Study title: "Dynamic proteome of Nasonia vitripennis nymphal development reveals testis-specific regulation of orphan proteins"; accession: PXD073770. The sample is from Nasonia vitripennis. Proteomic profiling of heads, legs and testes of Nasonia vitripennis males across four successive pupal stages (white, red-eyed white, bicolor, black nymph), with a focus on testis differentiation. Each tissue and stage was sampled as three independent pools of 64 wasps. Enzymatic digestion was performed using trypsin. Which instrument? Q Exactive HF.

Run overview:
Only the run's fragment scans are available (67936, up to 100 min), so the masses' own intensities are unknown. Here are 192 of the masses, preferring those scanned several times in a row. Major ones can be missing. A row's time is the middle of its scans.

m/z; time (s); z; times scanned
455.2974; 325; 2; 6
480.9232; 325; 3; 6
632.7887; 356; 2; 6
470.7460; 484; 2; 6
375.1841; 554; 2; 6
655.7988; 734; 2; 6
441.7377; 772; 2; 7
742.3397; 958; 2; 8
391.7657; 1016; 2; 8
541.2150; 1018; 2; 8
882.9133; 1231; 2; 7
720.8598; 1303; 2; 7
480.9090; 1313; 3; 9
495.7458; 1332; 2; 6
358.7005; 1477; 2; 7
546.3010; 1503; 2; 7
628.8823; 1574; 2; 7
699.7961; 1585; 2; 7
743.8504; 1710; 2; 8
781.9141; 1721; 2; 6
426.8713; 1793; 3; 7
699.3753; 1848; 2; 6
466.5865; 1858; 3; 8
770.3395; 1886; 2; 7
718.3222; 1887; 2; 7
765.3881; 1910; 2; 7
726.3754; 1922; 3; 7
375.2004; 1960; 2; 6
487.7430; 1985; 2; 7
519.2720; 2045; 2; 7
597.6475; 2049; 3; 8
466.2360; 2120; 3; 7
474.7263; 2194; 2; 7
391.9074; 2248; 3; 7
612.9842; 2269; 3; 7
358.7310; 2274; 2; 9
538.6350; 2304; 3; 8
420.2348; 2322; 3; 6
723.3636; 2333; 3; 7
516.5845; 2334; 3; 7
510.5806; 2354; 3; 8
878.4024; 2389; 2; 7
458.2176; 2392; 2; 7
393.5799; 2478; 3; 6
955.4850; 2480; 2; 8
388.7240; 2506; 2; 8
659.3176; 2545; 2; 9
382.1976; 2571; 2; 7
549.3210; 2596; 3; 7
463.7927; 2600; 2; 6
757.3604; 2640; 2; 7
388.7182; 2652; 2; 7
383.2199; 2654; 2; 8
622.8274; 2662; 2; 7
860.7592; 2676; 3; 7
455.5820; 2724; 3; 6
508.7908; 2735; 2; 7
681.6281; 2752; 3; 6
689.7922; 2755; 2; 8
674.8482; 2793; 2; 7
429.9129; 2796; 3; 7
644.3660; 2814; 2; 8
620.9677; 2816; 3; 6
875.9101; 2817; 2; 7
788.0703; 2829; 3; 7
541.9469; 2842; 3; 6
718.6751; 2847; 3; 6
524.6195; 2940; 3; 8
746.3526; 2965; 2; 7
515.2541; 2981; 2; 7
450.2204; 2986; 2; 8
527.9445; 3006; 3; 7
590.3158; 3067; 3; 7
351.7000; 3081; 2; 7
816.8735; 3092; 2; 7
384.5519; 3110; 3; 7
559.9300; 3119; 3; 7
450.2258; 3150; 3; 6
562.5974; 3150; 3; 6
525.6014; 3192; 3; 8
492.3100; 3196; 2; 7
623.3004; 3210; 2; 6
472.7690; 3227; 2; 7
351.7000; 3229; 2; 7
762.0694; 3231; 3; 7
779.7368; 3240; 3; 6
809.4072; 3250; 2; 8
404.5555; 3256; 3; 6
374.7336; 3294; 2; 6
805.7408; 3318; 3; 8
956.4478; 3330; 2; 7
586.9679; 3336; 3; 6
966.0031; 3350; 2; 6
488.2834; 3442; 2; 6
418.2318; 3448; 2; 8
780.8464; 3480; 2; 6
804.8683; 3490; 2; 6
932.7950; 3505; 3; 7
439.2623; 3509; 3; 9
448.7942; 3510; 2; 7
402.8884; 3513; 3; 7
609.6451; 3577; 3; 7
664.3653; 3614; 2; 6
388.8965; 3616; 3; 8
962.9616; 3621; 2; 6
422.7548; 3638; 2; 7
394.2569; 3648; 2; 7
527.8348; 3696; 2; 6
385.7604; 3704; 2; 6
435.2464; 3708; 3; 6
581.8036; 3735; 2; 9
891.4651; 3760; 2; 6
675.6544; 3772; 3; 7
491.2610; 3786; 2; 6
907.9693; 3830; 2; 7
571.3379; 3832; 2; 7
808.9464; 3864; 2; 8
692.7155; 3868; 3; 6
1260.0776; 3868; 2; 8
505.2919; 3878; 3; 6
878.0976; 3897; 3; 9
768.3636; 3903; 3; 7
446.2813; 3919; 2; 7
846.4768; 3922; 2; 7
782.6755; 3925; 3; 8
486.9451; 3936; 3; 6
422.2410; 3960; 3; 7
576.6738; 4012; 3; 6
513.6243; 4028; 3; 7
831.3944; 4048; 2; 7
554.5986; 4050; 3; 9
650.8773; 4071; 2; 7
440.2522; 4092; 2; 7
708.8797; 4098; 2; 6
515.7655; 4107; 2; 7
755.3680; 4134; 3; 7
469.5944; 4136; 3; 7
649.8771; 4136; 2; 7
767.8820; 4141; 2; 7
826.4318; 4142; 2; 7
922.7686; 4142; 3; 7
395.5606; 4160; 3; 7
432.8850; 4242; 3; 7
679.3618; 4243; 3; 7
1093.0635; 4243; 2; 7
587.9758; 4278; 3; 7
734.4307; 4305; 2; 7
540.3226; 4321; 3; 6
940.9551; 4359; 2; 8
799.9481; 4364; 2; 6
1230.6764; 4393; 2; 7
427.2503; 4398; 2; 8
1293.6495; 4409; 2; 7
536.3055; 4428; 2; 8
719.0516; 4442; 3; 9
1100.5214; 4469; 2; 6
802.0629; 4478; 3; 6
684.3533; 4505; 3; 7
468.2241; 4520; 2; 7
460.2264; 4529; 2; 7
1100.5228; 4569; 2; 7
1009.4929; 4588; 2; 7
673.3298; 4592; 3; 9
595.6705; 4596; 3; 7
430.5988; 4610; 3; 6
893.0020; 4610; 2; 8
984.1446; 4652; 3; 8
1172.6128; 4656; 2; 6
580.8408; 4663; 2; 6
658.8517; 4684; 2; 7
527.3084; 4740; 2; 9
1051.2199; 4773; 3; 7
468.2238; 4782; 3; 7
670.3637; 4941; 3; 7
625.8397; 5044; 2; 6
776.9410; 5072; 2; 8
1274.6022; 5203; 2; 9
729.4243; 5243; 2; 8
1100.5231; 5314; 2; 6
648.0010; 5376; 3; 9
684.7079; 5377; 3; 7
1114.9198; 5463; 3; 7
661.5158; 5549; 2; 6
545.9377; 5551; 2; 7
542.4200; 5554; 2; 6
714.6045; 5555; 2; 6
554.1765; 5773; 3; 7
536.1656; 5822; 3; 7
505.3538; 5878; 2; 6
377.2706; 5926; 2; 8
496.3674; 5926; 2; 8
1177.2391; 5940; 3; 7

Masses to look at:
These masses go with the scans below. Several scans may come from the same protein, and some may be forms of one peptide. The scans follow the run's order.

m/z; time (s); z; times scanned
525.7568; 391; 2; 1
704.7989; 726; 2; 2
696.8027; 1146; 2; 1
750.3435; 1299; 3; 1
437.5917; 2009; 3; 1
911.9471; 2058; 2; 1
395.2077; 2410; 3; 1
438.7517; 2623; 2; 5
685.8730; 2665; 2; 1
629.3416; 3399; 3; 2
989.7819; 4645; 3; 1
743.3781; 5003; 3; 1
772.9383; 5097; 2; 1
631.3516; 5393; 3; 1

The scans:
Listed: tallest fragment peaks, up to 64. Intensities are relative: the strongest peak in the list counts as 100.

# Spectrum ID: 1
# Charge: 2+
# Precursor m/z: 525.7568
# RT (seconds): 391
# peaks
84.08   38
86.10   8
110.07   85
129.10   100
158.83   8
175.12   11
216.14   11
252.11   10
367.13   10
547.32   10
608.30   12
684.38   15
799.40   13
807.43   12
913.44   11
Identified fragments: 175.12 (y1 +R), 547.32 (y5), 684.38 (y6 +H), 799.40 (y7 +D), 913.44 (y8 +N), 252.11 (b2 +HN), 367.13 (b3 +D), 86.10 (Imm-L/I), 110.07 (Imm-H)
Top candidate: HNDHALSTR
Probability: 99%

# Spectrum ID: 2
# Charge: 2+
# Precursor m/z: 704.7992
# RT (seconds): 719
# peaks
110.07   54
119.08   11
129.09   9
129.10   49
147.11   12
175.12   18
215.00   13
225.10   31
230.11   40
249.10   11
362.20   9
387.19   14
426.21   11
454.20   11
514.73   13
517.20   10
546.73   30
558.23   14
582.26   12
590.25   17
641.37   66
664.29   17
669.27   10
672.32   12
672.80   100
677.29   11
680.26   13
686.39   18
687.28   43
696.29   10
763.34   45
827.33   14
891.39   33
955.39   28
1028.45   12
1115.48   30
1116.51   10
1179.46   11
Identified fragments: 175.12 (y1 +R), 680.26 (y5), 827.33 (y6 +F), 955.39 (y7 +Q), 546.73 (y8(2+) +H), 1179.46 (y9 +S), 590.25 (y9(2+)), 230.11 (b2 +TQ), 454.20 (b4 +SH), 582.26 (b5 +Q), 763.34 (y6-CH4SO), 891.39 (y7-CH4SO), 1028.45 (y8-CH4SO), 1115.48 (y9-CH4SO), 426.21 (a4), 672.80 (prec-CH4SO(2+)), 696.29 (prec-NH3(2+)), 110.07 (Imm-H)
Top candidate: TQSHQFNDEM[+15.9949]R
Probability: 99%

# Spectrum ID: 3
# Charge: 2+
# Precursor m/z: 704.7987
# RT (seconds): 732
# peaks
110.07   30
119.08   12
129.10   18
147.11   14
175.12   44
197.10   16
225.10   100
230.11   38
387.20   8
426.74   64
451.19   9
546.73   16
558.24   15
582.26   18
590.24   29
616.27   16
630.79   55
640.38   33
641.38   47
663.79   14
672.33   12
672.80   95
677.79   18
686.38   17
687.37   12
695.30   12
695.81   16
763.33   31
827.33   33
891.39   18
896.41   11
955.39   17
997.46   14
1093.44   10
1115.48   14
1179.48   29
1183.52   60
Same precursor as scan 2 and at about the same time. Recurring here: that scan's b2, b5, y1, y6, y7, y8(2+), y9 and y9(2+).
Identified fragments: 175.12 (y1 +R), 451.19 (y3 +EM[+15.9949]), 827.33 (y6 +FND), 955.39 (y7 +Q), 546.73 (y8(2+) +H), 1179.48 (y9 +S), 590.24 (y9(2+)), 230.11 (b2 +TQ), 582.26 (b5 +SHQ), 387.20 (y3-CH4SO), 616.27 (y5-CH4SO), 763.33 (y6-CH4SO), 891.39 (y7-CH4SO), 1115.48 (y9-CH4SO), 558.24 (y9-CH4SO(2+)), 672.80 (prec-CH4SO(2+)), 110.07 (Imm-H)
Top candidate: TQSHQFNDEM[+15.9949]R
Probability: 99%

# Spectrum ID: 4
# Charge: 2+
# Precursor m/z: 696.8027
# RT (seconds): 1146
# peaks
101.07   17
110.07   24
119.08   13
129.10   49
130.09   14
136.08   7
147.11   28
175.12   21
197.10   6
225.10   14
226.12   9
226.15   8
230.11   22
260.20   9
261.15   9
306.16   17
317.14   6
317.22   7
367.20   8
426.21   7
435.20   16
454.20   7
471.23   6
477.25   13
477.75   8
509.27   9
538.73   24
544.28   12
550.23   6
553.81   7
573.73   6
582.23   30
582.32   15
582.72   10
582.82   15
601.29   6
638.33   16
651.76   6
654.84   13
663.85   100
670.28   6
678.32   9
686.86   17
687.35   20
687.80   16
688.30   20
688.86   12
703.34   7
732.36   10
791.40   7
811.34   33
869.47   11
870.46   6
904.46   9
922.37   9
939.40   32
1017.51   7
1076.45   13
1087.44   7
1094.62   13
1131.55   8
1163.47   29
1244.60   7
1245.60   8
Against scan 3, this peptide measures about 15.99 Da lighter. Recurring here: scan 3's b2 and y1. Moved by the same mass, divided by the ion's charge: scan 3's y3 to 435.20, y6 to 811.34, y7 to 939.40, y8(2+) to 538.73, y9 to 1163.47.
Identified fragments: 175.12 (y1 +R), 306.16 (y2 +M), 435.20 (y3 +E), 550.23 (y4 +D), 811.34 (y6 +FN), 939.40 (y7 +Q), 1076.45 (y8 +H), 538.73 (y8(2+)), 1163.47 (y9 +S), 230.11 (b2 +TQ), 317.14 (b3 +S), 454.20 (b4 +H), 1087.44 (b9), 922.37 (y7-NH3), 573.73 (y9-NH3(2+)), 426.21 (a4), 687.80 (prec-H2O(2+)), 101.07 (Imm-Q), 110.07 (Imm-H), 688.30 (prec-H2O(2+) isotope)
Top candidate: TQSHQFNDEMR
Probability: 99%

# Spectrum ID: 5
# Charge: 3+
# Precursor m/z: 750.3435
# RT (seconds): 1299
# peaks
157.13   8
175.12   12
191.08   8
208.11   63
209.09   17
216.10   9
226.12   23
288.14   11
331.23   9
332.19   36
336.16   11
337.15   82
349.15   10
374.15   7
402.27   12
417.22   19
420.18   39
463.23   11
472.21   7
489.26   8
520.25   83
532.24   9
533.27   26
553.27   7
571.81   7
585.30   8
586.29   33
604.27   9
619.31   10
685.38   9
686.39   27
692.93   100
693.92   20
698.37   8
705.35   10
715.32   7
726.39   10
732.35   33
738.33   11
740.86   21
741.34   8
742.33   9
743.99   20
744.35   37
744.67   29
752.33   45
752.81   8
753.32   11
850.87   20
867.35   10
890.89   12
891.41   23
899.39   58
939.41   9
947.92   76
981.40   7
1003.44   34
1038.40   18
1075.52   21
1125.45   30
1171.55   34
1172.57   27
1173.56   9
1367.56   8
Identified fragments: 175.12 (y1 +R), 417.22 (y3 +QN), 532.24 (y4 +D), 752.33 (y6 +GY), 867.35 (y7 +D), 981.40 (y8 +N), 1038.40 (y9 +G), 1125.45 (y10 +S), 1367.56 (y12 +NQ), 752.81 (y13(2+) +H), 850.87 (y15(2+) +PV), 899.39 (y16(2+) +P), 947.92 (y17(2+) +P), 226.12 (b2 +QP), 890.89 (y16-NH3(2+)), 939.41 (y17-NH3(2+)), 1003.44 (y18-NH3(2+)), 208.11 (b2-H2O), 209.09 (b2-NH3), 336.16 (b3-H2O), 337.15 (b3-NH3), 726.39 (b7-H2O), 489.26 (b9-H2O(2+)), 743.99 (prec-H2O(3+)), 744.35 (prec-NH3(3+)), 216.10 (int(QS)), 753.32 (y13(2+) isotope)
Top candidate: QPQPPPVHNQSGNDGYDQNR picked at isotope +1
Probability: 99%

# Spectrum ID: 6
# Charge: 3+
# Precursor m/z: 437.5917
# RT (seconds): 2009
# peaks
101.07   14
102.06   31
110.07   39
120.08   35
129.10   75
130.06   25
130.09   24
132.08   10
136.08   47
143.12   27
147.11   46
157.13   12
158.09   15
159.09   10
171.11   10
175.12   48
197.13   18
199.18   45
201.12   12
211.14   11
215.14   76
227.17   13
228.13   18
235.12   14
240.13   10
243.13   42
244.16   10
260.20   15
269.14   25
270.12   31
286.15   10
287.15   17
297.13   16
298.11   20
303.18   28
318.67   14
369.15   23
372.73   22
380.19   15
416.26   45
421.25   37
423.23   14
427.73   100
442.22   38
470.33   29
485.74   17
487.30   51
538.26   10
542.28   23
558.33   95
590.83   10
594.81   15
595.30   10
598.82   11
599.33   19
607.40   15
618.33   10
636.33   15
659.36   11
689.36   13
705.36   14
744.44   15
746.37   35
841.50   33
Identified fragments: 147.11 (y1 +K), 260.20 (y2 +I), 470.33 (y4 +PL), 607.40 (y5 +H), 744.44 (y6 +H), 372.73 (y6(2+)), 841.50 (y7 +P), 421.25 (y7(2+)), 599.33 (y10(2+) +EIN), 243.13 (b2 +LE), 129.10 (y1-H2O), 130.09 (y1-NH3), 590.83 (y10-NH3(2+)), 215.14 (a2), 102.06 (Imm-E), 110.07 (Imm-H)
Top candidate: LEINPHHPLIK
Probability: 99%

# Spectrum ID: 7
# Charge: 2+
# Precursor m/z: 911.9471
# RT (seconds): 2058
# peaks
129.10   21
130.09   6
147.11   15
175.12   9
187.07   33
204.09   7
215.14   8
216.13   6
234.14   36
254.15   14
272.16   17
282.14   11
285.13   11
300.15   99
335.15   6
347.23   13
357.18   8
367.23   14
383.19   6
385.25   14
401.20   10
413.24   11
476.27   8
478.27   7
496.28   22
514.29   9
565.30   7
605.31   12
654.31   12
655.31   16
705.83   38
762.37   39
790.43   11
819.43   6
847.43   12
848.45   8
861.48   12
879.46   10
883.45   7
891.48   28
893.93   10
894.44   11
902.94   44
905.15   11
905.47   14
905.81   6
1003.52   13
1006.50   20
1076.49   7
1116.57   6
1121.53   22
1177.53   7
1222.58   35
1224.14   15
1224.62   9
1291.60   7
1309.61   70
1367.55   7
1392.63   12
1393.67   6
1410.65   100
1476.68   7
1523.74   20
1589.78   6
Identified fragments: 147.11 (y1 +K), 234.14 (y2 +S), 347.23 (y3 +I), 476.27 (y4 +E), 605.31 (y5 +E), 790.43 (y7 +GK), 891.48 (y8 +T), 1006.50 (y9 +D), 1121.53 (y10 +D), 1222.58 (y11 +T), 1309.61 (y12 +S), 655.31 (y12(2+)), 1410.65 (y13 +T), 705.83 (y13(2+)), 1523.74 (y14 +I), 762.37 (y14(2+)), 847.43 (y16(2+) +GI), 187.07 (b2 +EG), 300.15 (b3 +I), 413.24 (b4 +I), 514.29 (b5 +T), 1476.68 (b14), 129.10 (y1-H2O), 130.09 (y1-NH3), 216.13 (y2-H2O), 1291.60 (y12-H2O), 282.14 (b3-H2O), 496.28 (b5-H2O), 272.16 (a3), 385.25 (a4), 902.94 (prec-H2O(2+)), 215.14 (int(IT))
Top candidate: EGIITSTDDTGKEEISK
Probability: 99%

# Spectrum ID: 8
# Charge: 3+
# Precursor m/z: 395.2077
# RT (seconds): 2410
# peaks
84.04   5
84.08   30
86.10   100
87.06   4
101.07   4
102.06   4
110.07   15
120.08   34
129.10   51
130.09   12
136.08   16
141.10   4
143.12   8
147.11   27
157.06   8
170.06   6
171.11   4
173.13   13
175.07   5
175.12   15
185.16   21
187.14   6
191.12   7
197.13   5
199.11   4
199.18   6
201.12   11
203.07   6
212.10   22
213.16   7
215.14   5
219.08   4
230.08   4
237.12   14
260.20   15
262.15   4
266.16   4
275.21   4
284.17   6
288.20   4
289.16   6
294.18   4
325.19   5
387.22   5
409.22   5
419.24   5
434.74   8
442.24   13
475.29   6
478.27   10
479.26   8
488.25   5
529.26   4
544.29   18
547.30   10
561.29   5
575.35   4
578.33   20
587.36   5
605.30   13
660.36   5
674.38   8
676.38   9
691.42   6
Identified fragments: 147.11 (y1 +K), 284.17 (y2 +H), 544.29 (y4 +PY), 434.74 (y7(2+) +PNI), 203.07 (b2 +SD), 129.10 (y1-H2O), 130.09 (y1-NH3), 266.16 (y2-H2O), 175.07 (a2), 325.19 (int(LPN)), 488.25 (int(NIPY)), 84.08 (Imm-K-NH3), 86.10 (Imm-L/I), 87.06 (Imm-N), 110.07 (Imm-H), 136.08 (Imm-Y)
Top candidate: SDLPNIPYHK
Probability: 99%

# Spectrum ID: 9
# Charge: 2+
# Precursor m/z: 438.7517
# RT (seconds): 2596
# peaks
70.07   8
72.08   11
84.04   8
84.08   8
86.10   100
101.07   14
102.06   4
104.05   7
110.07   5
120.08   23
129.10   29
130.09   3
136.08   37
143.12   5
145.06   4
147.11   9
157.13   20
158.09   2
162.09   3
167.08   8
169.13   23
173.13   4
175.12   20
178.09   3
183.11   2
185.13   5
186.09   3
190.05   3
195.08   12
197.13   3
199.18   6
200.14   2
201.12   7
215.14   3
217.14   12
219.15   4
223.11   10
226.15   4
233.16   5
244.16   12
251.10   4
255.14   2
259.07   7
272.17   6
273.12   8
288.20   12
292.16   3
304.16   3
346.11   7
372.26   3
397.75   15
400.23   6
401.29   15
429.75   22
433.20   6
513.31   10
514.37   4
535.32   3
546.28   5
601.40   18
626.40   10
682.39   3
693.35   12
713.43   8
Identified fragments: 175.12 (y1 +R), 272.17 (y2 +P), 400.23 (y3 +Q), 513.31 (y4 +L), 626.40 (y5 +L), 713.43 (y6 +S), 251.10 (b2 +YS), 158.09 (y1-NH3), 255.14 (y2-NH3), 223.11 (a2), 429.75 (prec-H2O(2+)), 70.07 (Imm-P), 84.04 (Imm-Q-NH3), 86.10 (Imm-L/I), 101.07 (Imm-Q), 136.08 (Imm-Y)
Top candidate: YSLLQPR
Probability: 99%

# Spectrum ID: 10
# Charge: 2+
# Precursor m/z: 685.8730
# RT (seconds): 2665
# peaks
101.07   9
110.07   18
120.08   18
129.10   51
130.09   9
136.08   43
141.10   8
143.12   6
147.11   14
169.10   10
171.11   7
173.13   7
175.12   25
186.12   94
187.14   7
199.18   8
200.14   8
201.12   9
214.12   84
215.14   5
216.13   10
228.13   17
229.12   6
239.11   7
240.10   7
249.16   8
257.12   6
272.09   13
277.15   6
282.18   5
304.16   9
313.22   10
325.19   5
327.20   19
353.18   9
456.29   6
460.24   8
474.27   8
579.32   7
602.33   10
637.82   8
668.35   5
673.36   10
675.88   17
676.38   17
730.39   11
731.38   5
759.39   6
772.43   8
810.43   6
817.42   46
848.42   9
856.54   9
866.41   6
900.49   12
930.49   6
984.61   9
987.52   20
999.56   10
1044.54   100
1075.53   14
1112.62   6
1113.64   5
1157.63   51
Identified fragments: 175.12 (y1 +R), 304.16 (y2 +E), 474.27 (y4 +AV), 602.33 (y5 +Q), 730.39 (y6 +Q), 817.42 (y7 +S), 930.49 (y8 +I), 987.52 (y9 +G), 1044.54 (y10 +G), 1157.63 (y11 +I), 579.32 (y11(2+)), 214.12 (b2 +NV), 327.20 (b3 +I), 186.12 (a2), 143.12 (int(IG-CO)), 171.11 (int(IG)), 173.13 (int(IS-CO)), 201.12 (int(IS)), 228.13 (int(IGG)), 229.12 (int(VE)), 101.07 (Imm-Q)
Top candidate: NVIGGISQQAVER
Probability: 99%
Another precursor seems to contribute: QQIVQVEQQLR [z=2] - 257.12 (b2), 673.36 (y5), 772.43 (y6), 900.49 (y7), 999.56 (y8)

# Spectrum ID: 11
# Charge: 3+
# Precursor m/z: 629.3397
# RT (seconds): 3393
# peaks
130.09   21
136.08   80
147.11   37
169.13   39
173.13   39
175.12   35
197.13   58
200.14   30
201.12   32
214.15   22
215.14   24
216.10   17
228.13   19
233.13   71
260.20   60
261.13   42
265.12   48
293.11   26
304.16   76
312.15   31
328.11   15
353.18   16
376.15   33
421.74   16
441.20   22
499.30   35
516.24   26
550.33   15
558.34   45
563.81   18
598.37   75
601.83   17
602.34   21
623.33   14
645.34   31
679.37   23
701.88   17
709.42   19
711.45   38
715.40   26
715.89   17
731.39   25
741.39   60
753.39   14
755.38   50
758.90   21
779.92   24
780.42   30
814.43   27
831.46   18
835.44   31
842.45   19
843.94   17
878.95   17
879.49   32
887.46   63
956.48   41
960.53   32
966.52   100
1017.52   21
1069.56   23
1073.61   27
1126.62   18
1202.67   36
Identified fragments: 175.12 (y1 +R), 499.30 (y4 +LNP), 598.37 (y5 +V), 711.45 (y6 +I), 1126.62 (y10), 563.81 (y10(2+)), 645.34 (y11(2+) +Y), 701.88 (y12(2+) +L), 758.90 (y13(2+) +N), 879.49 (y15(2+) +LQ), 814.43 (y14-NH3(2+)), 353.18 (b3-NH3), 214.15 (a2), 623.33 (prec-H2O(3+)), 136.08 (Imm-Y)
Top candidate: QLQNLYGDDKIVLNPR
Probability: 99%
Another precursor seems to contribute: M[+15.9949]LDPDDLINTPKPDER [z=3] - 261.13 (b2), 304.16 (y2), 376.15 (b3), 516.24 (y4), 741.39 (y6), 956.48 (y8), 1069.56 (y9)

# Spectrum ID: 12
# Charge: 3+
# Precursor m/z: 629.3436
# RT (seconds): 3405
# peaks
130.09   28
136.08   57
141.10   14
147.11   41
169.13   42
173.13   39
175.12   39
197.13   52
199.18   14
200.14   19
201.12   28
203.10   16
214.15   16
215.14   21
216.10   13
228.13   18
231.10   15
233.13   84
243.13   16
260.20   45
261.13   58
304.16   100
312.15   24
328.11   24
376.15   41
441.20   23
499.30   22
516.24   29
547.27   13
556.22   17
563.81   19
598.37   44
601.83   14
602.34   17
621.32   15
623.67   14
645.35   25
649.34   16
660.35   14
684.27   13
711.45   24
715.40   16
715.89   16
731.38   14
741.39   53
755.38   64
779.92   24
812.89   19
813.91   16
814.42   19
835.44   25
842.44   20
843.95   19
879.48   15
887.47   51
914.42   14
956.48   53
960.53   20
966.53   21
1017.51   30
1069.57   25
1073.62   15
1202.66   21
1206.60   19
The same precursor as scan 11 and at about the same time. Recurring here: scan 11's y1, y4, y5, y6, y10(2+), y11(2+) and y15(2+).
Identified fragments: 175.12 (y1 +R), 499.30 (y4 +LNP), 598.37 (y5 +V), 711.45 (y6 +I), 563.81 (y10(2+)), 645.35 (y11(2+) +Y), 879.48 (y15(2+)), 814.42 (y14-NH3(2+)), 214.15 (a2), 623.67 (prec-NH3(3+)), 136.08 (Imm-Y)
Top candidate: QLQNLYGDDKIVLNPR
Probability: 90%
Another precursor seems to contribute: M[+15.9949]LDPDDLINTPKPDER [z=3] - 261.13 (b2), 304.16 (y2), 376.15 (b3), 516.24 (y4), 741.39 (y6), 842.44 (y7), 956.48 (y8), 1069.57 (y9)

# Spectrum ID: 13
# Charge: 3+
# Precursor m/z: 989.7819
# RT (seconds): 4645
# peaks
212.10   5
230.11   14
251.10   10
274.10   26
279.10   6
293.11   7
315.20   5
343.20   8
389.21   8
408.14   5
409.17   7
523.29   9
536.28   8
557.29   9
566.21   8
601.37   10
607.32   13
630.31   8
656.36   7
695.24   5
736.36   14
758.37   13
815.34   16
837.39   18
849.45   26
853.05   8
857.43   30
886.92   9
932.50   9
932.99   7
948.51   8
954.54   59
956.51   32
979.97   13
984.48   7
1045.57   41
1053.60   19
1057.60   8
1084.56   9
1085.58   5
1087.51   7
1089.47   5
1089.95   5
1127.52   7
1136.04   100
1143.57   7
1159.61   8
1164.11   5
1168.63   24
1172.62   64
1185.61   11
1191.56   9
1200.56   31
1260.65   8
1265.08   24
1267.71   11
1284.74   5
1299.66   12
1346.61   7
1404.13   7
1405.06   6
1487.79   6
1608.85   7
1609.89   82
Identified fragments: none made
Top candidate: unassigned

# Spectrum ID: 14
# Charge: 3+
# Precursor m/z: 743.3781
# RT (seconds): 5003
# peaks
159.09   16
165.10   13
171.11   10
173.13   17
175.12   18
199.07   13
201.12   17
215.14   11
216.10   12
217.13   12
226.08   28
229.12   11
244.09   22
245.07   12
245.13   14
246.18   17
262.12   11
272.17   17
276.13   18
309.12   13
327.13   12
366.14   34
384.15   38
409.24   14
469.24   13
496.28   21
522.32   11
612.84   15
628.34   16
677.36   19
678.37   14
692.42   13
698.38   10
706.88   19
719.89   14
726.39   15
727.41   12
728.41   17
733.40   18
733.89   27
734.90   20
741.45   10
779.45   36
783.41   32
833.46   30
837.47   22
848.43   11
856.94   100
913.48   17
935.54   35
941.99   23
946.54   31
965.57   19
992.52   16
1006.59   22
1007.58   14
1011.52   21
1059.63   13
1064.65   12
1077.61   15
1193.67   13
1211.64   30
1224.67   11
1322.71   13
Identified fragments: 246.18 (y2 +VK), 496.28 (y4 +SY), 837.47 (y7 +DLI), 965.57 (y8 +K), 1064.65 (y9 +V), 1193.67 (y10 +E), 1322.71 (y11 +E), 726.39 (y12(2+) +E), 783.41 (y13(2+) +N), 856.94 (y14(2+) +F), 913.48 (y15(2+) +I), 941.99 (y16(2+) +G), 992.52 (y17(2+) +T), 244.09 (b2 +EN), 848.43 (y14-NH3(2+)), 226.08 (b2-H2O), 327.13 (b3-H2O), 384.15 (b4-H2O), 216.10 (a2)
Top candidate: ENTGIFNEEEVKDLISYVK picked at isotope +1
Probability: 99%

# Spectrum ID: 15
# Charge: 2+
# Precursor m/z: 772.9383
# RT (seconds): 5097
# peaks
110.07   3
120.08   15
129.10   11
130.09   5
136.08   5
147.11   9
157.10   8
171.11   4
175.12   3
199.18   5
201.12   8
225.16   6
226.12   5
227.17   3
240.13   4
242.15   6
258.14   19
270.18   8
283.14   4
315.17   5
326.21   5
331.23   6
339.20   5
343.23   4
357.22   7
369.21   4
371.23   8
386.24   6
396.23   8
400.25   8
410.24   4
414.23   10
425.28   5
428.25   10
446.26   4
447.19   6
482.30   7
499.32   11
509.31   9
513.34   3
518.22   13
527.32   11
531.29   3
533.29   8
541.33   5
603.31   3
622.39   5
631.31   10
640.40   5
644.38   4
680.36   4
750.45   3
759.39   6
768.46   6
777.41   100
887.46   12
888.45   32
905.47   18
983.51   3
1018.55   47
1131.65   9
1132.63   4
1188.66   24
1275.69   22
Identified fragments: 147.11 (y1 +K), 331.23 (y3 +AI), 446.26 (y4 +D), 533.29 (y5 +S), 680.36 (y6 +F), 777.41 (y7 +P), 905.47 (y8 +Q), 1018.55 (y9 +L), 1131.65 (y10 +L), 1188.66 (y11 +G), 1275.69 (y12 +S), 157.10 (b2 +VG), 270.18 (b3 +L), 357.22 (b4 +S), 414.23 (b5 +G), 527.32 (b6 +L), 640.40 (b7 +L), 768.46 (b8 +Q), 130.09 (y1-NH3), 428.25 (y4-H2O), 887.46 (y8-H2O), 888.45 (y8-NH3), 339.20 (b4-H2O), 396.23 (b5-H2O), 509.31 (b6-H2O), 622.39 (b7-H2O), 750.45 (b8-H2O), 129.10 (a2), 499.32 (a6), 171.11 (int(GL)), 199.18 (int(LL-CO)), 201.12 (int(LS)), 226.12 (int(QP)), 227.17 (int(LL)), 240.13 (int(GLS-H2O)), 242.15 (int(LQ)), 258.14 (int(GLS)), 371.23 (int(LSGL)), 447.19 (int(PFSD)), 518.22 (int(PFSDA)), 631.31 (int(PFSDAI)), 120.08 (Imm-F)
Top candidate: VGLSGLLQPFSDAIK
Probability: 99%

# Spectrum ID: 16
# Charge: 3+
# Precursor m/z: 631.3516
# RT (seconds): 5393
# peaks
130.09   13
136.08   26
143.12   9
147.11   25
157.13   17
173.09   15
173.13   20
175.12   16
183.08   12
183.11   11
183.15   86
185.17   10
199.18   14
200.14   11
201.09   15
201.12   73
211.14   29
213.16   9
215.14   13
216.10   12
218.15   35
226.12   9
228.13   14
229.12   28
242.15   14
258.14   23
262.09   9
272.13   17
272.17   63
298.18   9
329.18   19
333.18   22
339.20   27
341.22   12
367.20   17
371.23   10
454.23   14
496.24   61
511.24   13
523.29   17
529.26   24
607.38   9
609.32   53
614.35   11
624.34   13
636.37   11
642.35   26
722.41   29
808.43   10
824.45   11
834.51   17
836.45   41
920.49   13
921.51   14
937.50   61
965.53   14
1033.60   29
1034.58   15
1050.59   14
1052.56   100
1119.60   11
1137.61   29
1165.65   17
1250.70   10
Identified fragments: 147.11 (y1 +K), 218.15 (y2 +A), 333.18 (y3 +D), 496.24 (y4 +Y), 609.32 (y5 +I), 722.41 (y6 +L), 836.45 (y7 +N), 937.50 (y8 +T), 1050.59 (y9 +L), 1137.61 (y10 +S), 1250.70 (y11 +L), 201.09 (b2 +EA), 272.13 (b3 +A), 529.26 (b6 +ISG), 642.35 (b7 +I), 130.09 (y1-NH3), 200.14 (y2-H2O), 201.12 (y2-NH3), 920.49 (y8-NH3), 1119.60 (y10-H2O), 183.08 (b2-H2O), 367.20 (b4-H2O), 454.23 (b5-H2O), 624.34 (b7-H2O), 824.45 (b9-H2O), 173.09 (a2), 215.14 (int(LT)), 216.10 (int(TN)), 228.13 (int(NL)), 258.14 (int(ISG)), 329.18 (int(LTN)), 341.22 (int(NLI)), 371.23 (int(ISGI)), 136.08 (Imm-Y)
Top candidate: EAAISGILSLTNLIYDAK
Probability: 99%

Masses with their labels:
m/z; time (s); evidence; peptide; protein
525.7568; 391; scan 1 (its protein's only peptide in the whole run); HNDHALSTR; EF-hand domain-containing protein (A0A7M7GE62) (rests on one peptide)
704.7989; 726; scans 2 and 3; TQSHQFNDEM[+15.9949]R; Heat shock protein 75 kDa, mitochondrial (A0A7M7Q761)
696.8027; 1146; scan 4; TQSHQFNDEMR; Heat shock protein 75 kDa, mitochondrial (A0A7M7Q761)
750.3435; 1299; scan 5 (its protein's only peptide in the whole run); QPQPPPVHNQSGNDGYDQNR picked at isotope +1; Collagen IV NC1 domain-containing protein (A0A7M7GDG4) (rests on one peptide)
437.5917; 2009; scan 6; LEINPHHPLIK; Heat shock protein 75 kDa, mitochondrial (A0A7M7Q761)
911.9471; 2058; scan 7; EGIITSTDDTGKEEISK; Heat shock protein 75 kDa, mitochondrial (A0A7M7Q761)
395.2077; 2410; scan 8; SDLPNIPYHK; Tubulin-specific chaperone D (A0A7M7Q0G9)
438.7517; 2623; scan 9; YSLLQPR; Heat shock protein 75 kDa, mitochondrial (A0A7M7Q761)
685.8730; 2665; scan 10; NVIGGISQQAVER; Tubulin-specific chaperone D (A0A7M7Q0G9)
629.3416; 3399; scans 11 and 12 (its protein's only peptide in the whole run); QLQNLYGDDKIVLNPR; Dolichol-phosphate mannosyltransferase subunit 1 (A0A7M7G1W2) (rests on one peptide)
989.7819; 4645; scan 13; unassigned; -
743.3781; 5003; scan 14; ENTGIFNEEEVKDLISYVK picked at isotope +1; Heat shock protein 75 kDa, mitochondrial (A0A7M7Q761)
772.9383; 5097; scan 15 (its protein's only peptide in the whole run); VGLSGLLQPFSDAIK; nad1 (rests on one peptide)
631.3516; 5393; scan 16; EAAISGILSLTNLIYDAK; Tubulin-specific chaperone D (A0A7M7Q0G9)

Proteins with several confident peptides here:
- Scans 2, 3, 4, 6, 7, 9 and 14: 5 peptides of Heat shock protein 75 kDa, mitochondrial (A0A7M7Q761). These scans cover residues 455-471, 569-587 and 624-652 of its 714 residues.
- Scans 8, 10 and 16: 3 peptides of Tubulin-specific chaperone D (A0A7M7Q0G9). These scans cover residues 838-855, 867-879 and 897-906 of its 1155 residues.